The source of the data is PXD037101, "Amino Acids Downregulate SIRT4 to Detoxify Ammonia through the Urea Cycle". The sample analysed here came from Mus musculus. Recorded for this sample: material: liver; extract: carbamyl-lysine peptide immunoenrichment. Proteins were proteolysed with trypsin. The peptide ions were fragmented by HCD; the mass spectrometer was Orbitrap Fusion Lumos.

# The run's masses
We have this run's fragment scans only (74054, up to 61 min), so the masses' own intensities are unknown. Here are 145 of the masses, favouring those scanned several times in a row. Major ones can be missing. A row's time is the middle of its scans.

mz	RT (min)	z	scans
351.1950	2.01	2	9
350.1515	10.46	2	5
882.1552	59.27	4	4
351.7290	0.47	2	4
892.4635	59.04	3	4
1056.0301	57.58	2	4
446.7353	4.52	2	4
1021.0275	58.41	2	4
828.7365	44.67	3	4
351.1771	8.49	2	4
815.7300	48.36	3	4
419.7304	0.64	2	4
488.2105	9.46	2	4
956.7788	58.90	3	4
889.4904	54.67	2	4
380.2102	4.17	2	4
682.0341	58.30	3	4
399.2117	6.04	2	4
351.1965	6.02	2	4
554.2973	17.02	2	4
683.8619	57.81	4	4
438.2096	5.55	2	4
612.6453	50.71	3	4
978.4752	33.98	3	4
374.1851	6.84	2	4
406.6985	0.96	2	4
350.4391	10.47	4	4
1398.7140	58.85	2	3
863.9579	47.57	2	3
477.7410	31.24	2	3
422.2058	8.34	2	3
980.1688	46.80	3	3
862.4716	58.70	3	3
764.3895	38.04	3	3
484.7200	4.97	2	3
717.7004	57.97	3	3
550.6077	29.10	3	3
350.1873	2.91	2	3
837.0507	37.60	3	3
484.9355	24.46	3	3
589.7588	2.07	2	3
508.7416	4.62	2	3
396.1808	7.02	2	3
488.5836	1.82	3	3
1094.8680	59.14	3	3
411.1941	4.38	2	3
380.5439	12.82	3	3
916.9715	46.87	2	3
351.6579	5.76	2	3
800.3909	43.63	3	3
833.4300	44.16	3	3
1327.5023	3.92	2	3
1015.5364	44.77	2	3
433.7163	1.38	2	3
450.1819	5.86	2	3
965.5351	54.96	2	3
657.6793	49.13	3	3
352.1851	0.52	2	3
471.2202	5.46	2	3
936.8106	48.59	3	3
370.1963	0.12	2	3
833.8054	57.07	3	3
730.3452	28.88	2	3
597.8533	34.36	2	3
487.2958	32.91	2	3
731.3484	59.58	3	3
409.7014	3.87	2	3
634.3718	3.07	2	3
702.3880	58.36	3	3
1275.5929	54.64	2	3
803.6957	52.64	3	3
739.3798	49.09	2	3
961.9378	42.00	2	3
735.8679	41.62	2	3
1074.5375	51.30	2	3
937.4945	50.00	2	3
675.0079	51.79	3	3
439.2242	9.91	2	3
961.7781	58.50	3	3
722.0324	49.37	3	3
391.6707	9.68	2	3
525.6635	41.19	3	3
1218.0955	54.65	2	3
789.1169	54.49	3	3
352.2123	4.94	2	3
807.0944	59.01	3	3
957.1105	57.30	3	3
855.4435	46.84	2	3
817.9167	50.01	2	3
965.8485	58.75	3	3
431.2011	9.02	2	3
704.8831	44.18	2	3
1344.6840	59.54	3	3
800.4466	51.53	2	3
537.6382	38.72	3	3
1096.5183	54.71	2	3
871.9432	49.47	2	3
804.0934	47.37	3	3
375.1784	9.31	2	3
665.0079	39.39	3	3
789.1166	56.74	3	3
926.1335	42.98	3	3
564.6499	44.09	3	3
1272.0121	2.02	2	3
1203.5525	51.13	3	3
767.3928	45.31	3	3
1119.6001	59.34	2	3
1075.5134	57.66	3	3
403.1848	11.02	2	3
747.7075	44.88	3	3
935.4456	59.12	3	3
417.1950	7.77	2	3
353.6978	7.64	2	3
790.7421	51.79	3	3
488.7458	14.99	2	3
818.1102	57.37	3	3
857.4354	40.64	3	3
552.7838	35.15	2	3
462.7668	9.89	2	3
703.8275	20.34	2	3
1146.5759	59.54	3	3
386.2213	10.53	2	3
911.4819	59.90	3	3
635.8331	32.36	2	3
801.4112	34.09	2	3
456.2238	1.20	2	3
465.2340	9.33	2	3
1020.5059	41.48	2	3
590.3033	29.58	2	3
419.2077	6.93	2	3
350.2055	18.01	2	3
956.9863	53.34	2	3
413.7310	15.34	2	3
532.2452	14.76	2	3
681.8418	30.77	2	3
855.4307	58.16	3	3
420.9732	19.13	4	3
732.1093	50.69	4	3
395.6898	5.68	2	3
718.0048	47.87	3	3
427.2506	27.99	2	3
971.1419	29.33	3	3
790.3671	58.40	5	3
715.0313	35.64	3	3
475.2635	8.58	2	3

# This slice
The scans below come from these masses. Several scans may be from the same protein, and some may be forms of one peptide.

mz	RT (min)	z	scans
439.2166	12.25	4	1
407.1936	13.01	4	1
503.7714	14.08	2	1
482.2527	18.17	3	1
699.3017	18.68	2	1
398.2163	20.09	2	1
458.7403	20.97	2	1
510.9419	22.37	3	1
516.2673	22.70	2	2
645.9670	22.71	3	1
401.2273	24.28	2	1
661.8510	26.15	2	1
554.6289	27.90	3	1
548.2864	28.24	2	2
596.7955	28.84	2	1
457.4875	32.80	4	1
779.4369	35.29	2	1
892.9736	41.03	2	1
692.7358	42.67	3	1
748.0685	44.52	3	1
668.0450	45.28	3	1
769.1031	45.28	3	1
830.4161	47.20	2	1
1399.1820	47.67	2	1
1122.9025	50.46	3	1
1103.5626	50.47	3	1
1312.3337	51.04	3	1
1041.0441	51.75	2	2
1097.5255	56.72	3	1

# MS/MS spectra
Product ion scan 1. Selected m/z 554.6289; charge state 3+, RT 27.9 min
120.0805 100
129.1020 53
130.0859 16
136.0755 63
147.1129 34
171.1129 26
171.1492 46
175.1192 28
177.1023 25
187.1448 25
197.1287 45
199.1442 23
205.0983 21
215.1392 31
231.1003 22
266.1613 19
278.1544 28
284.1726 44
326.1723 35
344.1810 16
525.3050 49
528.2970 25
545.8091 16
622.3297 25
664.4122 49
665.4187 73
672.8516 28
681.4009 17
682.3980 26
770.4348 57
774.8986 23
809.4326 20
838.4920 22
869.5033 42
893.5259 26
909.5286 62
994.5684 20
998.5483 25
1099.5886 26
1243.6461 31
Ion assignments:
m/z 147.1129: y1 +K
m/z 278.1544: y2 +M
m/z 528.2970: y4 +HI
m/z 770.4348: y6 +GK(cam)
m/z 869.5033: y7 +V
m/z 998.5483: y8 +E
m/z 1099.5886: y9 +T
m/z 1243.6461: y11 +GS
m/z 622.3297: y11 2+
m/z 672.8516: y12 2+ +T
m/z 774.8986: y14 2+ +GF
m/z 171.1129: b2 +IG
m/z 129.1020: y1-H2O
m/z 130.0859: y1-NH3
m/z 120.0805: imm F
Proposed peptides:
1) IGFTGSTEVGK(cam)HIMK [75%]
2) anything else [25%]
From: Cytosolic 10-formyltetrahydrofolate dehydrogenase (Aldh1l1, Q8R0Y6), if the peptide is right

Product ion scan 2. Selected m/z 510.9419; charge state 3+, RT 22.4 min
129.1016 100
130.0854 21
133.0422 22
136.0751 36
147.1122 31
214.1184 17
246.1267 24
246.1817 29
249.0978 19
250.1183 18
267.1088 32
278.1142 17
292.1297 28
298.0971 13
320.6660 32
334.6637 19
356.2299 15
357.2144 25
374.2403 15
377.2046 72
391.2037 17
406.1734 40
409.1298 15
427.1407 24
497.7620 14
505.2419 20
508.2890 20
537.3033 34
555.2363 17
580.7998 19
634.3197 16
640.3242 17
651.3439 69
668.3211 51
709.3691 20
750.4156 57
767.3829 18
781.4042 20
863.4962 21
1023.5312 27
Ion assignments:
m/z 147.1122: y1 +K
m/z 246.1817: y2 +V
m/z 374.2403: y3 +Q
m/z 537.3033: y4 +Y
m/z 651.3439: y5 +N
m/z 750.4156: y6 +V
m/z 863.4962: y7 +I
m/z 1023.5312: y8 +C(cam)
m/z 580.7998: y9 2+ +H
m/z 709.3691: y11 2+ +KE
m/z 508.2890: b4
m/z 668.3211: b5 +C(cam)
m/z 334.6637: b5 2+
m/z 781.4042: b6 +I
m/z 391.2037: b6 2+
m/z 497.7620: b8 2+ +VN
m/z 129.1016: y1-H2O
m/z 130.0854: y1-NH3
m/z 356.2299: y3-H2O
m/z 357.2144: y3-NH3
m/z 634.3197: y5-NH3
m/z 640.3242: a5
m/z 214.1184: internal VN
m/z 249.0978: internal EH-H2O
m/z 250.1183: internal NY-CO
m/z 267.1088: internal EH
m/z 278.1142: internal NY
m/z 292.1297: internal YQ
m/z 298.0971: internal HC(cam)
m/z 406.1734: internal NYQ
m/z 409.1298: internal EHC(cam)-H2O
m/z 427.1407: internal EHC(cam)
m/z 505.2419: internal VNYQ
m/z 555.2363: internal KEHC(cam)
m/z 133.0422: imm C(cam)
m/z 136.0751: imm Y
Proposed peptides:
1) LKEHC(cam)IVNYQVK [99%]
From: Carboxymethylenebutenolidase homolog (Cmbl, Q8R1G2)

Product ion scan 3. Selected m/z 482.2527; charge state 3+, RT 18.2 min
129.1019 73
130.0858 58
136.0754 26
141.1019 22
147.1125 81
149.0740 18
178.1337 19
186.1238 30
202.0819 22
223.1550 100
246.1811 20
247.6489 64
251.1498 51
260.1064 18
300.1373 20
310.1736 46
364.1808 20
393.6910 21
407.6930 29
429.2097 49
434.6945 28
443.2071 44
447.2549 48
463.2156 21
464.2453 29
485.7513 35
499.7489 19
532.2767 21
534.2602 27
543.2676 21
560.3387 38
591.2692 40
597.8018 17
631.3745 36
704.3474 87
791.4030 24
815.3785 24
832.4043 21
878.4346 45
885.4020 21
Ion assignments:
m/z 147.1125: y1 +K
m/z 246.1811: y2 +V
m/z 447.2549: y4 +SN
m/z 560.3387: y5 +L
m/z 631.3745: y6 +A
m/z 791.4030: y7 +C(cam)
m/z 878.4346: y8 +S
m/z 532.2767: y9 2+ +K(cam)
m/z 597.8018: y10 2+ +M
m/z 251.1498: b2 +HI
m/z 407.6930: b6 2+
m/z 885.4020: b7 +A
m/z 443.2071: b7 2+
m/z 499.7489: b8 2+ +L
m/z 543.2676: b9 2+ +S
m/z 129.1019: y1-H2O
m/z 130.0858: y1-NH3
m/z 364.1808: b3-H2O
m/z 434.6945: b7-NH3 2+
m/z 534.2602: b9-H2O 2+
m/z 223.1550: a2
m/z 202.0819: internal SN
Proposed peptides:
1) HIMK(cam)SC(cam)ALSNVK [90%]
From: Cytosolic 10-formyltetrahydrofolate dehydrogenase (Aldh1l1, Q8R0Y6)

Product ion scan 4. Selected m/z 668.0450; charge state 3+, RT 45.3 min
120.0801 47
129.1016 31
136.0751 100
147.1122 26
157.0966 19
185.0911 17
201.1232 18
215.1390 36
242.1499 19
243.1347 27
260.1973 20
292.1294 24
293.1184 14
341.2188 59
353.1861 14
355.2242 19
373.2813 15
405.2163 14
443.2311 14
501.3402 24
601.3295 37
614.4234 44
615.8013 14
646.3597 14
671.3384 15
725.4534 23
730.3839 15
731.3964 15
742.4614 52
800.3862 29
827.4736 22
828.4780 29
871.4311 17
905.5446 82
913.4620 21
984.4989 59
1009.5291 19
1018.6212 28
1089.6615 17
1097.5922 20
Ion assignments:
m/z 147.1122: y1 +K
m/z 260.1973: y2 +L
m/z 373.2813: y3 +L
m/z 501.3402: y4 +Q
m/z 614.4234: y5 +I
m/z 905.5446: y7 +YQ
m/z 1018.6212: y8 +L
m/z 1089.6615: y9 +A
m/z 243.1347: b2 +LE
m/z 671.3384: b6
m/z 800.3862: b7 +E
m/z 913.4620: b8 +L
m/z 984.4989: b9 +A
m/z 1097.5922: b10 +L
m/z 129.1016: y1-H2O
m/z 725.4534: y6-NH3
m/z 215.1390: a2
m/z 242.1499: internal QI
m/z 292.1294: internal YQ
m/z 405.2163: internal LYQ
m/z 136.0751: imm Y
Proposed peptides:
1) LENGKEELALYQIQLLK [99%]
From: Bifunctional coenzyme A synthase (Coasy, Q9DBL7)

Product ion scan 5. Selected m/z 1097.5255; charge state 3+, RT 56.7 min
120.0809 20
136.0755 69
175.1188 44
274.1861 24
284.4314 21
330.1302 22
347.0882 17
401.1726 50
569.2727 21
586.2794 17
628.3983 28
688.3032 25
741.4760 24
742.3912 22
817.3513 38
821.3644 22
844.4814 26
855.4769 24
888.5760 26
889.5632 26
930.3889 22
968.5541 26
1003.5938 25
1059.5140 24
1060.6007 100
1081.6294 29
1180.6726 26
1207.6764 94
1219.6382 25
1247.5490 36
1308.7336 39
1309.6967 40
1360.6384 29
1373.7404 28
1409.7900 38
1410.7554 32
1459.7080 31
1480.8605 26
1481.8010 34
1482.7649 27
Ion assignments:
m/z 175.1188: y1 +R
m/z 274.1861: y2 +V
m/z 888.5760: y7
m/z 1003.5938: y8 +D
m/z 1060.6007: y9 +G
m/z 1207.6764: y10 +F
m/z 1308.7336: y11 +T
m/z 1409.7900: y12 +T
m/z 1059.5140: y18 2+
m/z 688.3032: b6
m/z 817.3513: b7 +E
m/z 120.0809: imm F
m/z 136.0755: imm Y
Proposed peptides:
1) ELC(cam)DGLELENEDVYMATTFGDFIQLLVR [90%]
From: Cytosolic 10-formyltetrahydrofolate dehydrogenase (Aldh1l1, Q8R0Y6)

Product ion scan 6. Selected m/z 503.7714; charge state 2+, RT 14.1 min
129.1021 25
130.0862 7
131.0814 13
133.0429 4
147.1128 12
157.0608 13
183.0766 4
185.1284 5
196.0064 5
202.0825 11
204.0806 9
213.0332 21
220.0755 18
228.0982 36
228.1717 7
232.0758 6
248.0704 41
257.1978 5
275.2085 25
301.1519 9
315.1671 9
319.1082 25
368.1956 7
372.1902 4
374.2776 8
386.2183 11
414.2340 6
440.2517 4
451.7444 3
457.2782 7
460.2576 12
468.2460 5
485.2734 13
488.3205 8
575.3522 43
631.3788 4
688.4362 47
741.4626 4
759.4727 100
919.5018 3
Ion assignments:
m/z 147.1128: y1 +K
m/z 275.2085: y2 +K
m/z 374.2776: y3 +V
m/z 488.3205: y4 +N
m/z 575.3522: y5 +S
m/z 688.4362: y6 +L
m/z 759.4727: y7 +A
m/z 919.5018: y8 +C(cam)
m/z 460.2576: y8 2+
m/z 248.0704: b2 +SC(cam)
m/z 319.1082: b3 +A
m/z 129.1021: y1-H2O
m/z 130.0862: y1-NH3
m/z 257.1978: y2-H2O
m/z 741.4626: y7-H2O
m/z 451.7444: y8-NH3 2+
m/z 220.0755: a2
m/z 185.1284: internal AL
m/z 202.0825: internal SN
m/z 204.0806: internal C(cam)A-CO
m/z 228.1717: internal VK
m/z 232.0758: internal C(cam)A
m/z 301.1519: internal SNV
m/z 315.1671: internal LSN
m/z 414.2340: internal LSNV
m/z 133.0429: imm C(cam)
Proposed peptides:
1) SC(cam)ALSNVKK [99%]
From: Cytosolic 10-formyltetrahydrofolate dehydrogenase (Aldh1l1, Q8R0Y6)

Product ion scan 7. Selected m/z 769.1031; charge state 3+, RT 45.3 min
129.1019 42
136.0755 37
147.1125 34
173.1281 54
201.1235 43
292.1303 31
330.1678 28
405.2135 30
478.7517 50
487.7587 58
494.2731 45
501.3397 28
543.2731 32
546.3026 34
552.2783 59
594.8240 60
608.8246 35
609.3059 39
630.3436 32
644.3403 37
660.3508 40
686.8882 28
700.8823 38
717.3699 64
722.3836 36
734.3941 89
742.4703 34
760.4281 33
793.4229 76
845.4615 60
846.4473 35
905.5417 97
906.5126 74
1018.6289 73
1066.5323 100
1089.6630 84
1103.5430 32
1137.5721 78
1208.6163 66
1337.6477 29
Compared with scan 4, this peptide measures about 303.17 Da heavier. Shared peaks include that scan's y1, y4, y7, y8 and y9. Shifted by that mass: scan 4's b2 to 546.3026 (b4 here), b7 to 1103.5430 (b9 here).
Ion assignments:
m/z 147.1125: y1 +K
m/z 501.3397: y4 +QLL
m/z 742.4703: y6 +QI
m/z 905.5417: y7 +Y
m/z 1018.6289: y8 +L
m/z 1089.6630: y9 +A
m/z 546.3026: b4
m/z 660.3508: b5 +N
m/z 717.3699: b6 +G
m/z 845.4615: b7 +K
m/z 487.7587: b8 2+ +E
m/z 1103.5430: b9 +E
m/z 552.2783: b9 2+
m/z 608.8246: b10 2+ +L
m/z 644.3403: b11 2+ +A
m/z 700.8823: b12 2+ +L
m/z 846.4473: b14 2+ +YQ
m/z 129.1019: y1-H2O
m/z 478.7517: b8-H2O 2+
m/z 543.2731: b9-H2O 2+
m/z 292.1303: internal YQ
m/z 405.2135: internal LYQ
m/z 136.0755: imm Y
Proposed peptides:
1) FRLENGKEELALYQIQLLK [99%]
From: Bifunctional coenzyme A synthase (Coasy, Q9DBL7)
Another precursor seems to contribute: SLEAAC(cam)LALDVGYR, 2+, precursor 769.39. Ions: b2 201.1235, b3 330.1678, y4 494.2731, y6 722.3836, y7 793.4229, y9 1066.5323, y10 1137.5721, y11 1208.6163, y12 1337.6477

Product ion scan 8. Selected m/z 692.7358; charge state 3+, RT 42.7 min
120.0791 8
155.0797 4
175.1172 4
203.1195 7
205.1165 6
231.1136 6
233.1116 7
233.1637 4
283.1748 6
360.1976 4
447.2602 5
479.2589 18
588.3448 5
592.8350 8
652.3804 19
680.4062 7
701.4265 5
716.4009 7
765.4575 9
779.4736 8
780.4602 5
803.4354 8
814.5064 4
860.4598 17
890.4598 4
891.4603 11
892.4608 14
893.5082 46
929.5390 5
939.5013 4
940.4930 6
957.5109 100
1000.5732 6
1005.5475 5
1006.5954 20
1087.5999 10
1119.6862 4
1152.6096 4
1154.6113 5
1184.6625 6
Ion assignments:
m/z 175.1172: y1 +R
m/z 360.1976: y3 +GQ
m/z 716.4009: y7
m/z 803.4354: y8 +S
m/z 860.4598: y9 +G
m/z 957.5109: y10 +P
m/z 479.2589: y10 2+
m/z 680.4062: b7
m/z 779.4736: b8 +V
m/z 893.5082: b9 +N
m/z 447.2602: b9 2+
m/z 1006.5954: b10 +I
m/z 1119.6862: b11 +L
m/z 939.5013: y10-H2O
m/z 940.4930: y10-NH3
m/z 155.0797: internal PG
m/z 283.1748: internal PK(cam)
Proposed peptides:
1) AGIPK(cam)GVVNILPGSGSLVGQR [65%]
2) anything else [35%]
From: Cytosolic 10-formyltetrahydrofolate dehydrogenase (Aldh1l1, Q8R0Y6), if the peptide is right

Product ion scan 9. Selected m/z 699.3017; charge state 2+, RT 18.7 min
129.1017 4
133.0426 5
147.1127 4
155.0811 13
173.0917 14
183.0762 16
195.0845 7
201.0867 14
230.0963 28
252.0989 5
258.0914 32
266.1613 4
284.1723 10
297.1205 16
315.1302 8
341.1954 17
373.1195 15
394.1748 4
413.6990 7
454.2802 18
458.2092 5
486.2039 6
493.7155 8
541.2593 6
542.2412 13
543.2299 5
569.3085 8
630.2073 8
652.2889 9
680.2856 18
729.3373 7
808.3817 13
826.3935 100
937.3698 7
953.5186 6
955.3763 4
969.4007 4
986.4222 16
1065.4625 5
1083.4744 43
Ion assignments:
m/z 147.1127: y1 +K
m/z 284.1723: y2 +H
m/z 341.1954: y3 +G
m/z 454.2802: y4 +I
m/z 569.3085: y5 +D
m/z 729.3373: y6 +C(cam)
m/z 826.3935: y7 +P
m/z 413.6990: y7 2+
m/z 986.4222: y8 +C(cam)
m/z 493.7155: y8 2+
m/z 1083.4744: y9 +P
m/z 542.2412: y9 2+
m/z 201.0867: b2 +EA
m/z 315.1302: b3 +N
m/z 129.1017: y1-H2O
m/z 266.1613: y2-H2O
m/z 808.3817: y7-H2O
m/z 969.4007: y8-NH3
m/z 1065.4625: y9-H2O
m/z 183.0762: b2-H2O
m/z 297.1205: b3-H2O
m/z 394.1748: b4-H2O
m/z 173.0917: a2
m/z 230.0963: internal PC(cam)-CO
m/z 258.0914: internal PC(cam)
m/z 373.1195: internal PC(cam)D
m/z 486.2039: internal PC(cam)DI
m/z 630.2073: internal PC(cam)PC(cam)D
m/z 680.2856: internal PC(cam)DIGH
m/z 133.0426: imm C(cam)
Proposed peptides:
1) EANPC(cam)PC(cam)DIGHK [99%]
From: Carboxymethylenebutenolidase homolog (Cmbl, Q8R1G2)

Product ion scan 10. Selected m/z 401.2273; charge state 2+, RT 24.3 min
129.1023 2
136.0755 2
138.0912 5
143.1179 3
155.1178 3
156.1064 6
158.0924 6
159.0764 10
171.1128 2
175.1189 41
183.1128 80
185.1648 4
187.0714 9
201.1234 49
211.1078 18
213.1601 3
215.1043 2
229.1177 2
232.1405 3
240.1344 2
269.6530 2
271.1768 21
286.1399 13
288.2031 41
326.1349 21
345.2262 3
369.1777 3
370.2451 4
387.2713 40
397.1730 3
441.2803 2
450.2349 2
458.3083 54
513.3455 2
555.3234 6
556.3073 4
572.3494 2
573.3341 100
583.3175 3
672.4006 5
Ion assignments:
m/z 175.1189: y1 +R
m/z 288.2031: y2 +L
m/z 387.2713: y3 +V
m/z 458.3083: y4 +A
m/z 573.3341: y5 +D
m/z 672.4006: y6 +V
m/z 229.1177: b2 +EV
m/z 158.0924: y1-NH3
m/z 271.1768: y2-NH3
m/z 370.2451: y3-NH3
m/z 441.2803: y4-NH3
m/z 555.3234: y5-H2O
m/z 556.3073: y5-NH3
m/z 211.1078: b2-H2O
m/z 326.1349: b3-H2O
m/z 397.1730: b4-H2O
m/z 201.1234: a2
m/z 143.1179: internal AV-CO
m/z 159.0764: internal DA-CO
m/z 171.1128: internal AV
m/z 185.1648: internal VL-CO
m/z 187.0714: internal DA
m/z 213.1601: internal VL
m/z 215.1043: internal VD
m/z 286.1399: internal VDA
Proposed peptides:
1) EVDAVLR [99%]
From: Carboxymethylenebutenolidase homolog (Cmbl, Q8R1G2)

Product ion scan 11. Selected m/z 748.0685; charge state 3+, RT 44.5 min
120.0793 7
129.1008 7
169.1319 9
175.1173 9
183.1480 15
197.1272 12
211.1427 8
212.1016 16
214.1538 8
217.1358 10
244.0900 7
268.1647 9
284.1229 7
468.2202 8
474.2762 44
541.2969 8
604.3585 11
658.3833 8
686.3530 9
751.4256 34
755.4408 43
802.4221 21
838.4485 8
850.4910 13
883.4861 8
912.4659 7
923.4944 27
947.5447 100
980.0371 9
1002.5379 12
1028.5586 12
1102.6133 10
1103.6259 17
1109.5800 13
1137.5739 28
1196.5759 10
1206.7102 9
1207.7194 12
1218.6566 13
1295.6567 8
Ion assignments:
m/z 175.1173: y1 +R
m/z 604.3585: y4 +K(cam)FP
m/z 751.4256: y5 +F
m/z 850.4910: y6 +V
m/z 947.5447: y7 +P
m/z 474.2762: y7 2+
m/z 1103.6259: y9 +GV
m/z 1218.6566: y10 +D
m/z 838.4485: y14 2+
m/z 923.4944: y16 2+ +GL
m/z 980.0371: y17 2+ +L
m/z 1028.5586: y18 2+ +P
m/z 284.1229: b3 +ADP
m/z 1196.5759: b12
m/z 1295.6567: b13 +V
m/z 912.4659: b17 2+
m/z 169.1319: internal VP-CO
m/z 183.1480: internal PL-CO
m/z 197.1272: internal VP
m/z 211.1427: internal PL
m/z 268.1647: internal PLG
m/z 120.0793: imm F
Proposed peptides:
1) ADPLGLEAEKDGVPVFK(cam)FPR [85%]
2) anything else [15%]
From: Cytosolic 10-formyltetrahydrofolate dehydrogenase (Aldh1l1, Q8R0Y6)

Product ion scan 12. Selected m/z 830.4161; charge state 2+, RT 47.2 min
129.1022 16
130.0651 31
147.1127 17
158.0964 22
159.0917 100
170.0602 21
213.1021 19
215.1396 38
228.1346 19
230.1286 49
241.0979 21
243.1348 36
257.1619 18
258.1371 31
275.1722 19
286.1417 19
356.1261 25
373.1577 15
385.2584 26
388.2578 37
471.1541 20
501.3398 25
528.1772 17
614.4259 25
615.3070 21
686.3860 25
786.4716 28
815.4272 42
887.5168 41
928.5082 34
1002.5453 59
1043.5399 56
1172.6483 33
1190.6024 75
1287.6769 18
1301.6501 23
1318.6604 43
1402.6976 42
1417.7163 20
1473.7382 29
Ion assignments:
m/z 147.1127: y1 +K
m/z 275.1722: y2 +Q
m/z 388.2578: y3 +L
m/z 501.3398: y4 +L
m/z 614.4259: y5 +L
m/z 786.4716: y7 +GD
m/z 887.5168: y8 +T
m/z 1002.5453: y9 +D
m/z 1172.6483: y11 +GL
m/z 1287.6769: y12 +D
m/z 1402.6976: y13 +D
m/z 1473.7382: y14 +A
m/z 129.1022: y1-H2O
m/z 257.1619: y2-H2O
m/z 230.1286: a2
m/z 286.1417: internal DGL
m/z 159.0917: imm W
Proposed peptides:
1) WADDGLDTGDLLLQK [99%]
From: Cytosolic 10-formyltetrahydrofolate dehydrogenase (Aldh1l1, Q8R0Y6)

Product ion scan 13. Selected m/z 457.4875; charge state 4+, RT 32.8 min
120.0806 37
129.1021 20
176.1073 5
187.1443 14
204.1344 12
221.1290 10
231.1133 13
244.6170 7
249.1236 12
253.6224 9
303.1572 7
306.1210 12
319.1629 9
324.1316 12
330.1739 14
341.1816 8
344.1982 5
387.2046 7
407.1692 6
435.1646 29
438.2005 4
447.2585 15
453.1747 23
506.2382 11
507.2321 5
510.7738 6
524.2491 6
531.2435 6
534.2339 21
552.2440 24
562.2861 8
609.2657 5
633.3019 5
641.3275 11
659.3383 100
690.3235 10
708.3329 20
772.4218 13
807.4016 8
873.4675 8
Ion assignments:
m/z 204.1344: y2 +GK
m/z 319.1629: y3 +D
m/z 447.2585: y4 +K
m/z 562.2861: y5 +D
m/z 659.3383: y6 +P
m/z 330.1739: y6 2+
m/z 772.4218: y7 +I
m/z 873.4675: y8 +T
m/z 510.7738: y9 2+ +F
m/z 324.1316: b3 +EGH
m/z 453.1747: b4 +E
m/z 552.2440: b5 +V
m/z 708.3329: b7 +VG
m/z 807.4016: b8 +V
m/z 129.1021: y1-H2O
m/z 641.3275: y6-H2O
m/z 306.1210: b3-H2O
m/z 435.1646: b4-H2O
m/z 534.2339: b5-H2O
m/z 633.3019: b6-H2O
m/z 690.3235: b7-H2O
m/z 524.2491: a5
m/z 221.1290: internal FT-CO
m/z 231.1133: internal FT-H2O
m/z 249.1236: internal FT
m/z 341.1816: internal PDK
m/z 120.0806: imm F
Proposed peptides:
1) EGHEVVGVFTIPDKDGK [99%]
From: Cytosolic 10-formyltetrahydrofolate dehydrogenase (Aldh1l1, Q8R0Y6)

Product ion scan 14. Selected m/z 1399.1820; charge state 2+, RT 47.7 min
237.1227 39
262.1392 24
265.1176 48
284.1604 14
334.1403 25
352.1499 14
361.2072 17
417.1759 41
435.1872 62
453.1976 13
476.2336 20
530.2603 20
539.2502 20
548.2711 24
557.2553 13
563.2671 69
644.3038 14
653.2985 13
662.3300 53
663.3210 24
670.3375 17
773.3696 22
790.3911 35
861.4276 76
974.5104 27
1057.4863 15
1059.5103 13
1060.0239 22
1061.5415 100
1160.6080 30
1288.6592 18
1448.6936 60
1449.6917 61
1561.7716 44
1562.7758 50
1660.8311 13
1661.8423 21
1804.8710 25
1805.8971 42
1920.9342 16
Ion assignments:
m/z 262.1392: y2 +DK
m/z 361.2072: y3 +V
m/z 476.2336: y4 +D
m/z 563.2671: y5 +S
m/z 662.3300: y6 +V
m/z 790.3911: y7 +Q
m/z 861.4276: y8 +A
m/z 974.5104: y9 +L
m/z 1061.5415: y10 +S
m/z 1160.6080: y11 +V
m/z 1288.6592: y12 +Q
m/z 1448.6936: y13 +C(cam)
m/z 1561.7716: y14 +I
m/z 1660.8311: y15 +V
m/z 1059.5103: y20 2+
m/z 265.1176: b2 +TY
m/z 352.1499: b3 +S
m/z 453.1976: b4 +T
m/z 773.3696: y7-NH3
m/z 334.1403: b3-H2O
m/z 435.1872: b4-H2O
m/z 548.2711: b5-H2O
m/z 237.1227: a2
m/z 557.2553: internal PTDGSV
m/z 1449.6917: y13 isotope
m/z 1562.7758: y14 isotope
m/z 1661.8423: y15 isotope
Proposed peptides:
1) TYSTINPTDGSVIC(cam)QVSLAQVSDVDK [99%]
From: Cytosolic 10-formyltetrahydrofolate dehydrogenase (Aldh1l1, Q8R0Y6)

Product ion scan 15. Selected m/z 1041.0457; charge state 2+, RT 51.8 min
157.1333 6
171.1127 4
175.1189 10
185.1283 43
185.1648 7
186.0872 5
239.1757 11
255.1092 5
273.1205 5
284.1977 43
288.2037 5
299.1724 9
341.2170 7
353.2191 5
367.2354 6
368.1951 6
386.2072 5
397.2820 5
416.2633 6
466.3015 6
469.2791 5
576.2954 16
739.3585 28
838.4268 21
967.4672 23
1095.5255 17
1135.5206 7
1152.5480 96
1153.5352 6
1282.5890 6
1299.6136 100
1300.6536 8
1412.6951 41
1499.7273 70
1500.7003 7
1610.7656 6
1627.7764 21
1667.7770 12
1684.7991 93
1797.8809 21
Ion assignments:
m/z 175.1189: y1 +R
m/z 288.2037: y2 +L
m/z 416.2633: y3 +Q
m/z 576.2954: y4 +C(cam)
m/z 739.3585: y5 +Y
m/z 838.4268: y6 +V
m/z 967.4672: y7 +E
m/z 1095.5255: y8 +Q
m/z 1152.5480: y9 +G
m/z 1299.6136: y10 +F
m/z 1412.6951: y11 +L
m/z 1499.7273: y12 +S
m/z 1627.7764: y13 +Q
m/z 1684.7991: y14 +G
m/z 1797.8809: y15 +I
m/z 185.1283: b2 +IA
m/z 284.1977: b3 +V
m/z 397.2820: b4 +I
m/z 1135.5206: y9-NH3
m/z 1282.5890: y10-NH3
m/z 1610.7656: y13-NH3
m/z 1667.7770: y14-NH3
m/z 157.1333: a2
m/z 171.1127: internal AV
m/z 186.0872: internal GQ
m/z 255.1092: internal GQS-H2O
m/z 273.1205: internal GQS
m/z 299.1724: internal IGQ
m/z 341.2170: internal AVIG
Proposed peptides:
1) IAVIGQSLFGQEVYC(cam)QLR [99%]
From: Cytosolic 10-formyltetrahydrofolate dehydrogenase (Aldh1l1, Q8R0Y6)

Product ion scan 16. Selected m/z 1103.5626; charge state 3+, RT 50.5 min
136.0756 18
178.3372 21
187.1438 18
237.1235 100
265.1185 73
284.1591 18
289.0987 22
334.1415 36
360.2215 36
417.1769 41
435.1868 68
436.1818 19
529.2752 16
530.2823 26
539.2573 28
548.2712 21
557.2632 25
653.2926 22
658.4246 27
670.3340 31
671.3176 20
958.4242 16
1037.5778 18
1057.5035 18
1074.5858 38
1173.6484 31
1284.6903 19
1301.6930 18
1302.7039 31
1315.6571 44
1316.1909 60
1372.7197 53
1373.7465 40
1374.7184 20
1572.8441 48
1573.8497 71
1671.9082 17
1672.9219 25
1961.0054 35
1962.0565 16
Compared with scan 14, this peptide measures about 511.32 Da heavier. Recurring here: that scan's b2. Shifted by that mass: scan 14's y5 to 1074.5858 (y11 here), y6 to 1173.6484 (y12 here), y7 to 1301.6930 (y13 here), y8 to 1372.7197 (y14 here), y10 to 1572.8441 (y16 here).
Ion assignments:
m/z 360.2215: y4
m/z 658.4246: y7 +KAV
m/z 1074.5858: y11
m/z 1173.6484: y12 +V
m/z 1301.6930: y13 +Q
m/z 1372.7197: y14 +A
m/z 1572.8441: y16 +SL
m/z 1671.9082: y17 +V
m/z 265.1185: b2 +TY
m/z 529.2752: y11-NH3 2+
m/z 1284.6903: y13-NH3
m/z 334.1415: b3-H2O
m/z 435.1868: b4-H2O
m/z 548.2712: b5-H2O
m/z 237.1235: a2
m/z 136.0756: imm Y
m/z 1573.8497: y16 isotope
m/z 1672.9219: y17 isotope
Proposed peptides:
1) TYSTINPTDGSVIC(cam)QVSLAQVSDVDKAVAAAK [90%]
From: Cytosolic 10-formyltetrahydrofolate dehydrogenase (Aldh1l1, Q8R0Y6)

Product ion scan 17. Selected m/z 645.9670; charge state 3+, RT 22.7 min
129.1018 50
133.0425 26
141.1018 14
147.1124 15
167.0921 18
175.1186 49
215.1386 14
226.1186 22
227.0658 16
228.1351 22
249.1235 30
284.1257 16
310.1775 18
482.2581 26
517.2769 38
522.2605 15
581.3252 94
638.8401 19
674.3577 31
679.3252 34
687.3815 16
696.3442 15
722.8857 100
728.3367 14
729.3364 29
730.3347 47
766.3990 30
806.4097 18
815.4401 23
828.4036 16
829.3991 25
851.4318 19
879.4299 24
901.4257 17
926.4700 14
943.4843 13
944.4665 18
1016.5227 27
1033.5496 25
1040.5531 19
Ion assignments:
m/z 175.1186: y1 +R
m/z 1033.5496: y8
m/z 517.2769: y8 2+
m/z 581.3252: y9 2+ +K
m/z 638.8401: y10 2+ +D
m/z 674.3577: y11 2+ +A
m/z 722.8857: y12 2+ +P
m/z 766.3990: y13 2+ +S
m/z 1016.5227: y8-NH3
m/z 227.0658: b2-H2O
m/z 284.1257: internal PAD
m/z 133.0425: imm C(cam)
Proposed peptides:
1) EDC(cam)SPADKPYIEEARR [90%]
From: Carboxymethylenebutenolidase homolog (Cmbl, Q8R1G2)

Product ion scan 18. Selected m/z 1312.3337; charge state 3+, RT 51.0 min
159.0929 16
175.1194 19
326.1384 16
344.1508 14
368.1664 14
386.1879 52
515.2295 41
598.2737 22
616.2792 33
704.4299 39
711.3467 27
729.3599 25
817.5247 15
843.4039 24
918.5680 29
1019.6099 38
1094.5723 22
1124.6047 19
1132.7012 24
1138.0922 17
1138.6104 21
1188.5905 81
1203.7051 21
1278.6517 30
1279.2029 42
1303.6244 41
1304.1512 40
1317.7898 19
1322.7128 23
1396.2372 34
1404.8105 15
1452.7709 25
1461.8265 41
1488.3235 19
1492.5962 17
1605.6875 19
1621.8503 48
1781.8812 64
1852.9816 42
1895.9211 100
Ion assignments:
m/z 1188.5905: y10
m/z 1138.6104: y21 2+
m/z 1279.2029: y24 2+ +PAI
m/z 1322.7128: y25 2+ +S
m/z 1396.2372: y26 2+ +F
m/z 1452.7709: y27 2+ +I
m/z 1488.3235: y28 2+ +A
m/z 344.1508: b3 +EVD
m/z 326.1384: b3-H2O
m/z 159.0929: imm W
Proposed peptides:
1) EVDWSQNTAIFSPAISPTHPGEGLVLRPLC(cam)TADLN(deam)K [35%]
2) anything else [65%]
From: Glucosamine 6-phosphate N-acetyltransferase (Gnpnat1, Q9JK38), if the peptide is right

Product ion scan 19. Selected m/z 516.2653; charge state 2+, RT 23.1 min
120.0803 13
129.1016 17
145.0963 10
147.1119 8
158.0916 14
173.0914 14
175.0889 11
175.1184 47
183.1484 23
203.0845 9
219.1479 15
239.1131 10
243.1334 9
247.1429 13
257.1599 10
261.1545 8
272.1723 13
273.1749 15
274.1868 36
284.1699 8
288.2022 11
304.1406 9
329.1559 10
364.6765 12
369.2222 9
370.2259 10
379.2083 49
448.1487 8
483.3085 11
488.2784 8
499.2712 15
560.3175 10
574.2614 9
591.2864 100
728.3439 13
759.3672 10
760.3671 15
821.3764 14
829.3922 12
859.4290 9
Ion assignments:
m/z 147.1119: y1 +K
m/z 261.1545: y2 +N
m/z 821.3764: y7
m/z 129.1016: y1-H2O
m/z 183.1484: a2
Proposed peptides:
1) PLC(cam)TADLNK [50%]
2) ATVPRNGC(cam)R isolated at M+1 [5%]
3) anything else [45%]
Another sequence also explains some of the peaks.
From: Glucosamine 6-phosphate N-acetyltransferase (Gnpnat1, Q9JK38), if the peptide is right

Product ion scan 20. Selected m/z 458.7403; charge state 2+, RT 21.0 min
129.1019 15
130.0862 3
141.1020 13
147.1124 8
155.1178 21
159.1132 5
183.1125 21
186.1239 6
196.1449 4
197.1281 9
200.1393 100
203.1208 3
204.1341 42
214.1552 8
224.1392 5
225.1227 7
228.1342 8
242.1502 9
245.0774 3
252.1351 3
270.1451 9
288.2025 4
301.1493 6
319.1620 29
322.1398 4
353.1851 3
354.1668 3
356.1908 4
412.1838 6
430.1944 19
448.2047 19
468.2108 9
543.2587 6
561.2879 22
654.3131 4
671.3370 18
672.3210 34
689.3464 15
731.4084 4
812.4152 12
Ion assignments:
m/z 147.1124: y1 +K
m/z 204.1341: y2 +G
m/z 319.1620: y3 +D
m/z 448.2047: y4 +E
m/z 561.2879: y5 +L
m/z 689.3464: y6 +Q
m/z 228.1342: b2 +NI
m/z 356.1908: b3 +Q
m/z 129.1019: y1-H2O
m/z 130.0862: y1-NH3
m/z 186.1239: y2-H2O
m/z 301.1493: y3-H2O
m/z 430.1944: y4-H2O
m/z 671.3370: y6-H2O
m/z 672.3210: y6-NH3
m/z 200.1393: a2
m/z 214.1552: internal IQ-CO
m/z 242.1502: internal IQ
m/z 245.0774: internal ED
Proposed peptides:
1) NIQLEDGK [99%]
From: Cytosolic 10-formyltetrahydrofolate dehydrogenase (Aldh1l1, Q8R0Y6)

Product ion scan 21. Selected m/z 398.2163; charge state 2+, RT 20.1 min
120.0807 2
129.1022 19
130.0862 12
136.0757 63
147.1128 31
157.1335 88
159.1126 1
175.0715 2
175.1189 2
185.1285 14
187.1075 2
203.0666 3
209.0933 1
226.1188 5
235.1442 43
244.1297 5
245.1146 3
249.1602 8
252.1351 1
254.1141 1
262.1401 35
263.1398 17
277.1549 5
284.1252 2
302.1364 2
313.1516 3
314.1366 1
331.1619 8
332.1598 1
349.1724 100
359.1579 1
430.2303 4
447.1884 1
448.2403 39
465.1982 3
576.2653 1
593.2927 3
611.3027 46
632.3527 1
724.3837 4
Ion assignments:
m/z 147.1128: y1 +K
m/z 262.1401: y2 +D
m/z 349.1724: y3 +S
m/z 448.2403: y4 +V
m/z 611.3027: y5 +Y
m/z 724.3837: y6 +L
m/z 185.1285: b2 +AL
m/z 129.1022: y1-H2O
m/z 130.0862: y1-NH3
m/z 244.1297: y2-H2O
m/z 245.1146: y2-NH3
m/z 331.1619: y3-H2O
m/z 430.2303: y4-H2O
m/z 593.2927: y5-H2O
m/z 157.1335: a2
m/z 159.1126: internal VS-CO
m/z 175.0715: internal SD-CO
m/z 187.1075: internal VS
m/z 203.0666: internal SD
m/z 235.1442: internal YV-CO
m/z 249.1602: internal LY-CO
m/z 263.1398: internal YV
m/z 277.1549: internal LY
m/z 284.1252: internal VSD-H2O
m/z 302.1364: internal VSD
m/z 465.1982: internal YVSD
m/z 136.0757: imm Y
Proposed peptides:
1) ALYVSDK [99%]
From: Cytosolic 10-formyltetrahydrofolate dehydrogenase (Aldh1l1, Q8R0Y6)

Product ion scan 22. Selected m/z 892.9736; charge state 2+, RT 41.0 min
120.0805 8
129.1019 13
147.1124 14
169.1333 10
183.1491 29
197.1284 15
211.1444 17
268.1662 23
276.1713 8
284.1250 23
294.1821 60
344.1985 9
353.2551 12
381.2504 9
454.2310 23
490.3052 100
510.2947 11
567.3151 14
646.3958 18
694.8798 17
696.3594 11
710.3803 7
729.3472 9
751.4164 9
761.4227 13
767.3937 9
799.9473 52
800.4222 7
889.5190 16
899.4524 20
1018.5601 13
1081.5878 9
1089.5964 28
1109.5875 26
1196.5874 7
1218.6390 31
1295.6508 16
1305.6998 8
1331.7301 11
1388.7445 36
Compared with scan 11, the neutral mass is about 457.25 Da lighter. Recurring here: scan 11's b3, b12 and b13. Shifted by that mass, divided by the ion's charge: scan 11's y4 to 147.1124 (y1 here), y5 to 294.1821 (y2 here), y7 to 490.3052 (y4 here), y10 to 761.4227 (y7 here), y16 2+ to 694.8798 (y13 2+ here).
Ion assignments:
m/z 147.1124: y1 +K
m/z 294.1821: y2 +F
m/z 490.3052: y4 +PV
m/z 646.3958: y6 +GV
m/z 761.4227: y7 +D
m/z 889.5190: y8 +K
m/z 1018.5601: y9 +E
m/z 1089.5964: y10 +A
m/z 1218.6390: y11 +E
m/z 1331.7301: y12 +L
m/z 1388.7445: y13 +G
m/z 694.8798: y13 2+
m/z 751.4164: y14 2+ +L
m/z 799.9473: y15 2+ +P
m/z 284.1250: b3 +ADP
m/z 454.2310: b5 +LG
m/z 567.3151: b6 +L
m/z 696.3594: b7 +E
m/z 767.3937: b8 +A
m/z 1196.5874: b12
m/z 1295.6508: b13 +V
m/z 129.1019: y1-H2O
m/z 276.1713: y2-H2O
m/z 169.1333: internal VP-CO
m/z 183.1491: internal PL-CO
m/z 197.1284: internal VP
m/z 211.1444: internal PL
m/z 268.1662: internal PLG
m/z 344.1985: internal PVF
m/z 381.2504: internal PLGL
m/z 510.2947: internal PLGLE
m/z 120.0805: imm F
Proposed peptides:
1) ADPLGLEAEKDGVPVFK [99%]
From: Cytosolic 10-formyltetrahydrofolate dehydrogenase (Aldh1l1, Q8R0Y6)

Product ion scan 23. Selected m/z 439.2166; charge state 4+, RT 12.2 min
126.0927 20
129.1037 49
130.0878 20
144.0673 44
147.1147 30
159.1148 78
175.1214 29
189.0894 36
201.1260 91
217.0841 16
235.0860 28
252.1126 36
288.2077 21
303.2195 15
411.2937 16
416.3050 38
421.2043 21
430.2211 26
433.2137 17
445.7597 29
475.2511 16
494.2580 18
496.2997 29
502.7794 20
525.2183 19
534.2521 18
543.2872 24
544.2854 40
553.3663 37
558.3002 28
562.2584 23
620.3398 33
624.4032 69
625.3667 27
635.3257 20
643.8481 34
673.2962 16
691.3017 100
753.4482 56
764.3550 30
Ion assignments:
m/z 147.1147: y1 +K
m/z 303.2195: y2 +R
m/z 416.3050: y3 +L
m/z 553.3663: y4 +H
m/z 624.4032: y5 +A
m/z 753.4482: y6 +E
m/z 445.7597: y7 2+ +H
m/z 502.7794: y8 2+ +N
m/z 643.8481: y11 2+ +GPQ
m/z 475.2511: y12 3+ +H
m/z 217.0841: b2 +DT
m/z 525.2183: b5 +NHG
m/z 129.1037: y1-H2O
m/z 130.0878: y1-NH3
m/z 558.3002: y9-NH3 2+
m/z 635.3257: y11-NH3 2+
m/z 189.0894: a2
Proposed peptides:
1) DTNHGPQNHEAHLRK [99%]
From: Cytosolic 10-formyltetrahydrofolate dehydrogenase (Aldh1l1, Q8R0Y6)

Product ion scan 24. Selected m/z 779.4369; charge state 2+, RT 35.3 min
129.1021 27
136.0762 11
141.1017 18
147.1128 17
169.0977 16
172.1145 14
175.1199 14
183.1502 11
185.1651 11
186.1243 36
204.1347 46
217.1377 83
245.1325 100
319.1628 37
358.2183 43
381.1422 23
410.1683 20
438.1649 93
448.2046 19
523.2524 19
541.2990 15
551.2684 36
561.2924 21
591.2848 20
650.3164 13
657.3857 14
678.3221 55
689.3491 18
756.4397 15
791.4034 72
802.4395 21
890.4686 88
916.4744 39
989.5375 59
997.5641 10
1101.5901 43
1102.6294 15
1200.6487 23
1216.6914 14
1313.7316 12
Relative to scan 20, this peptide measures about 641.39 Da heavier. Shared peaks include scan 20's y1, y2, y3, y4, y5 and y6.
Ion assignments:
m/z 147.1128: y1 +K
m/z 204.1347: y2 +G
m/z 319.1628: y3 +D
m/z 448.2046: y4 +E
m/z 561.2924: y5 +L
m/z 689.3491: y6 +Q
m/z 802.4395: y7 +I
m/z 916.4744: y8 +N
m/z 1101.5901: y9 +K(cam)
m/z 1200.6487: y10 +V
m/z 1313.7316: y11 +L
m/z 657.3857: y11 2+
m/z 245.1325: b2 +ML
m/z 358.2183: b3 +L
m/z 756.4397: b6 +VK(cam)N
m/z 129.1021: y1-H2O
m/z 186.1243: y2-H2O
m/z 217.1377: a2
Proposed peptides:
1) MLLVK(cam)NIQLEDGK [90%]
From: Cytosolic 10-formyltetrahydrofolate dehydrogenase (Aldh1l1, Q8R0Y6)

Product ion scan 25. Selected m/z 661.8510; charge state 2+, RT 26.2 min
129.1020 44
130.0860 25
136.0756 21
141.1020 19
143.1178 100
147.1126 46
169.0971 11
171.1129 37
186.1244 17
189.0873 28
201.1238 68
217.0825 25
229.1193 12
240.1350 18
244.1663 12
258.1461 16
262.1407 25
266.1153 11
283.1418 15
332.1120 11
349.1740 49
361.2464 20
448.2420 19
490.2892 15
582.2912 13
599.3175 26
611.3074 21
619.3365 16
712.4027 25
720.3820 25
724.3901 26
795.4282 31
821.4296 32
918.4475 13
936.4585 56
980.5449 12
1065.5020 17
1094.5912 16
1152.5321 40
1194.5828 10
Relative to scan 21, this peptide measures about 527.27 Da heavier. The peaks in common include scan 21's y1, y2, y3, y4, y5 and y6. Moved by the same mass: scan 21's b2 to 712.4027 (b6 here).
Ion assignments:
m/z 147.1126: y1 +K
m/z 262.1407: y2 +D
m/z 349.1740: y3 +S
m/z 448.2420: y4 +V
m/z 611.3074: y5 +Y
m/z 724.3901: y6 +L
m/z 795.4282: y7 +A
m/z 980.5449: y8 +K(cam)
m/z 1094.5912: y9 +N
m/z 229.1193: b2 +DI
m/z 599.3175: b5 +NK(cam)A
m/z 712.4027: b6 +L
m/z 129.1020: y1-H2O
m/z 130.0860: y1-NH3
m/z 582.2912: b5-NH3
m/z 201.1238: a2
m/z 136.0756: imm Y
Proposed peptides:
1) DINK(cam)ALYVSDK [90%]
From: Cytosolic 10-formyltetrahydrofolate dehydrogenase (Aldh1l1, Q8R0Y6)

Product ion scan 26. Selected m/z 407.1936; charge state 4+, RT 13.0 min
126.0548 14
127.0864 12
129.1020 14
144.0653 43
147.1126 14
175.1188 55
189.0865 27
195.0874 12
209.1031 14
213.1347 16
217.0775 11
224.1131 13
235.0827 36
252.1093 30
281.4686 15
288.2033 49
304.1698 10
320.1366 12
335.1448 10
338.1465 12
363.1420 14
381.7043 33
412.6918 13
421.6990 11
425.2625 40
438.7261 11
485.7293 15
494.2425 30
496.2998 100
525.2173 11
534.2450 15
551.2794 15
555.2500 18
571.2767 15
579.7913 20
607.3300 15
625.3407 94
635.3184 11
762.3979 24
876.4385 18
Against scan 23, this peptide measures about 128.09 Da lighter. Moved by the same mass, divided by the ion's charge: scan 23's y5 to 496.2998 (y4 here), y7 2+ to 381.7043 (y6 2+ here), y8 2+ to 438.7261 (y7 2+ here), y11 2+ to 579.7913 (y10 2+ here).
Ion assignments:
m/z 175.1188: y1 +R
m/z 288.2033: y2 +L
m/z 425.2625: y3 +H
m/z 213.1347: y3 2+
m/z 496.2998: y4 +A
m/z 625.3407: y5 +E
m/z 762.3979: y6 +H
m/z 381.7043: y6 2+
m/z 876.4385: y7 +N
m/z 438.7261: y7 2+
m/z 551.2794: y9 2+ +PQ
m/z 579.7913: y10 2+ +G
m/z 607.3300: y5-H2O
m/z 304.1698: y5-H2O 2+
m/z 494.2425: y8-NH3 2+
m/z 571.2767: y10-NH3 2+
m/z 189.0865: a2
m/z 195.0874: internal HG
m/z 209.1031: internal AH
m/z 224.1131: internal NH-CO
m/z 252.1093: internal NH
m/z 320.1366: internal HEA-H2O
m/z 338.1465: internal HEA
Proposed peptides:
1) DTNHGPQNHEAHLR [99%]
From: Cytosolic 10-formyltetrahydrofolate dehydrogenase (Aldh1l1, Q8R0Y6)

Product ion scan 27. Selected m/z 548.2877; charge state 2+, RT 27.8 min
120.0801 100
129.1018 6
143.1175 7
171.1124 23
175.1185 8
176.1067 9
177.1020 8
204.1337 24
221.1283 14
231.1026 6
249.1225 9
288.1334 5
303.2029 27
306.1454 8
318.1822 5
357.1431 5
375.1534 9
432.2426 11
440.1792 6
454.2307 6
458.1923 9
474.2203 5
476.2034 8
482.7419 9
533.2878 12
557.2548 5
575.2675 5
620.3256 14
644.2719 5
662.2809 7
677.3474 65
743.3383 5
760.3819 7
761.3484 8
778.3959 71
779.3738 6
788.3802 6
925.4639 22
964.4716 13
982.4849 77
Ion assignments:
m/z 204.1337: y2 +GK
m/z 303.2029: y3 +V
m/z 432.2426: y4 +E
m/z 533.2878: y5 +T
m/z 620.3256: y6 +S
m/z 677.3474: y7 +G
m/z 778.3959: y8 +T
m/z 925.4639: y9 +F
m/z 982.4849: y10 +G
m/z 171.1124: b2 +IG
m/z 318.1822: b3 +F
m/z 129.1018: y1-H2O
m/z 760.3819: y8-H2O
m/z 454.2307: y9-H2O 2+
m/z 964.4716: y10-H2O
m/z 482.7419: y10-H2O 2+
m/z 143.1175: a2
m/z 221.1283: internal FT-CO
m/z 249.1225: internal FT
m/z 288.1334: internal GFT-H2O
m/z 306.1454: internal GFT
m/z 375.1534: internal GSTE
m/z 120.0801: imm F
Proposed peptides:
1) IGFTGSTEVGK [99%]
From: Cytosolic 10-formyltetrahydrofolate dehydrogenase (Aldh1l1, Q8R0Y6)

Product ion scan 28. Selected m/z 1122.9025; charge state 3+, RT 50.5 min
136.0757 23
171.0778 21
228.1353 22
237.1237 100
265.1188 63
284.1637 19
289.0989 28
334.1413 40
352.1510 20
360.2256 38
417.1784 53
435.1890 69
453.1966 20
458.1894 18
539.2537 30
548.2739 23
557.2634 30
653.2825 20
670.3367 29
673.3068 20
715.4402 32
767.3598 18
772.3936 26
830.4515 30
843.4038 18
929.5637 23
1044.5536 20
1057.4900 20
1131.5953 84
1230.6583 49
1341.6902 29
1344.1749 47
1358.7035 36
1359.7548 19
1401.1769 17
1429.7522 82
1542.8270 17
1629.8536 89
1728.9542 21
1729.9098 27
Ion assignments:
m/z 360.2256: y4
m/z 1729.9098: y17
m/z 1344.1749: y26 2+
m/z 1401.1769: y27 2+ +N
m/z 265.1188: b2 +TY
m/z 352.1510: b3 +S
m/z 453.1966: b4 +T
m/z 1341.6902: y13-H2O
m/z 334.1413: b3-H2O
m/z 435.1890: b4-H2O
m/z 548.2739: b5-H2O
m/z 237.1237: a2
m/z 458.1894: internal PTDGS
m/z 136.0757: imm Y
Proposed peptides:
1) TYSTINPTDGSVIC(cam)QVSLAQVSDVDK(cm)AVAAAK [30%]
2) anything else [70%]
From: Cytosolic 10-formyltetrahydrofolate dehydrogenase (Aldh1l1, Q8R0Y6), if the peptide is right

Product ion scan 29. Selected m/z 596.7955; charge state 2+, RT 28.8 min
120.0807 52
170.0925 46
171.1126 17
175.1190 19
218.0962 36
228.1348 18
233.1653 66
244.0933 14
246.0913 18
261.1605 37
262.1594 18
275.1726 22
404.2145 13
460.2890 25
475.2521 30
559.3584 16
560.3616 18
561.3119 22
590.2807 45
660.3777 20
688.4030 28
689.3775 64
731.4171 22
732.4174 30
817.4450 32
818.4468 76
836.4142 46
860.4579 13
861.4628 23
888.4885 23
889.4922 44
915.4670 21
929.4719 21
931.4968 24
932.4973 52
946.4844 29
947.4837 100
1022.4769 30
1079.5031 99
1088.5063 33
Ion assignments:
m/z 275.1726: y3 +GAK
m/z 404.2145: y4 +E
m/z 475.2521: y5 +A
m/z 590.2807: y6 +D
m/z 836.4142: y8 +FV
m/z 1022.4769: y10 +GE
m/z 1079.5031: y11 +G
m/z 171.1126: b2 +IG
m/z 228.1348: b3 +G
m/z 244.0933: internal GGE
m/z 120.0807: imm F
Proposed peptides:
1) IGGEFVDAEGAK [99%]
From: Cytosolic 10-formyltetrahydrofolate dehydrogenase (Aldh1l1, Q8R0Y6)

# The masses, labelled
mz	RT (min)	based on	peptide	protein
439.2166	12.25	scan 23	DTNHGPQNHEAHLRK	Aldh1l1
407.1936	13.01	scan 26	DTNHGPQNHEAHLR	Aldh1l1
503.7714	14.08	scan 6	SC(cam)ALSNVKK	Aldh1l1
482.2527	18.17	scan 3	HIMK(cam)SC(cam)ALSNVK	Aldh1l1
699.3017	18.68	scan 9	EANPC(cam)PC(cam)DIGHK	Cmbl
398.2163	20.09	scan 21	ALYVSDK	Aldh1l1
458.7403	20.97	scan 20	NIQLEDGK	Aldh1l1
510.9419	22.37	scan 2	LKEHC(cam)IVNYQVK	Cmbl
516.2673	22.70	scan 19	PLC(cam)TADLNK (uncertain)	Gnpnat1, if the peptide is right
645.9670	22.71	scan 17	EDC(cam)SPADKPYIEEARR	Cmbl
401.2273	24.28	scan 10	EVDAVLR	Cmbl
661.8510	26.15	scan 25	DINK(cam)ALYVSDK	Aldh1l1
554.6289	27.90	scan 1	IGFTGSTEVGK(cam)HIMK (uncertain)	Aldh1l1, if the peptide is right
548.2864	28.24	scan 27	IGFTGSTEVGK	Aldh1l1
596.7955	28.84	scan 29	IGGEFVDAEGAK	Aldh1l1
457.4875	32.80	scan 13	EGHEVVGVFTIPDKDGK	Aldh1l1
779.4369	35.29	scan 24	MLLVK(cam)NIQLEDGK	Aldh1l1
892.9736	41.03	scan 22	ADPLGLEAEKDGVPVFK	Aldh1l1
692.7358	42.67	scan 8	AGIPK(cam)GVVNILPGSGSLVGQR (uncertain)	Aldh1l1, if the peptide is right
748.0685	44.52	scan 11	ADPLGLEAEKDGVPVFK(cam)FPR	Aldh1l1
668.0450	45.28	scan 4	LENGKEELALYQIQLLK	Coasy
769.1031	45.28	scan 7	FRLENGKEELALYQIQLLK	Coasy
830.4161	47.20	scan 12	WADDGLDTGDLLLQK	Aldh1l1
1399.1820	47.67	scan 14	TYSTINPTDGSVIC(cam)QVSLAQVSDVDK	Aldh1l1
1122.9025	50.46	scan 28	TYSTINPTDGSVIC(cam)QVSLAQVSDVDK(cm)AVAAAK (only a guess)	Aldh1l1, if the peptide is right
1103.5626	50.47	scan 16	TYSTINPTDGSVIC(cam)QVSLAQVSDVDKAVAAAK	Aldh1l1
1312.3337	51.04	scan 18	EVDWSQNTAIFSPAISPTHPGEGLVLRPLC(cam)TADLN(deam)K (only a guess)	Gnpnat1, if the peptide is right
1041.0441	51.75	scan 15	IAVIGQSLFGQEVYC(cam)QLR	Aldh1l1
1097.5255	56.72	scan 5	ELC(cam)DGLELENEDVYMATTFGDFIQLLVR	Aldh1l1

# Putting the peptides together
- Scans 2, 9, 10 and 17: 4 peptides of Carboxymethylenebutenolidase homolog (Cmbl, Q8R1G2). These scans cover residues 4-15, 109-115, 194-205 and 220-235 of its 245 residues.
- Scans 3, 5, 6, 11, 12, 13, 14, 15, 16, 20, 21, 22, 23, 24, 25, 26, 27 and 29: 18 peptides of Cytosolic 10-formyltetrahydrofolate dehydrogenase (Aldh1l1, Q8R0Y6). These scans cover residues 3-20, 22-58, 136-150, 286-298, 366-393, 426-469, 646-669, 743-757 and 842-852 of its 902 residues. Scans 1, 8 and 28 may belong here too.
- Scans 4 and 7: 2 peptides of Bifunctional coenzyme A synthase (Coasy, Q9DBL7). These scans cover residues 300-318 of its 563 residues.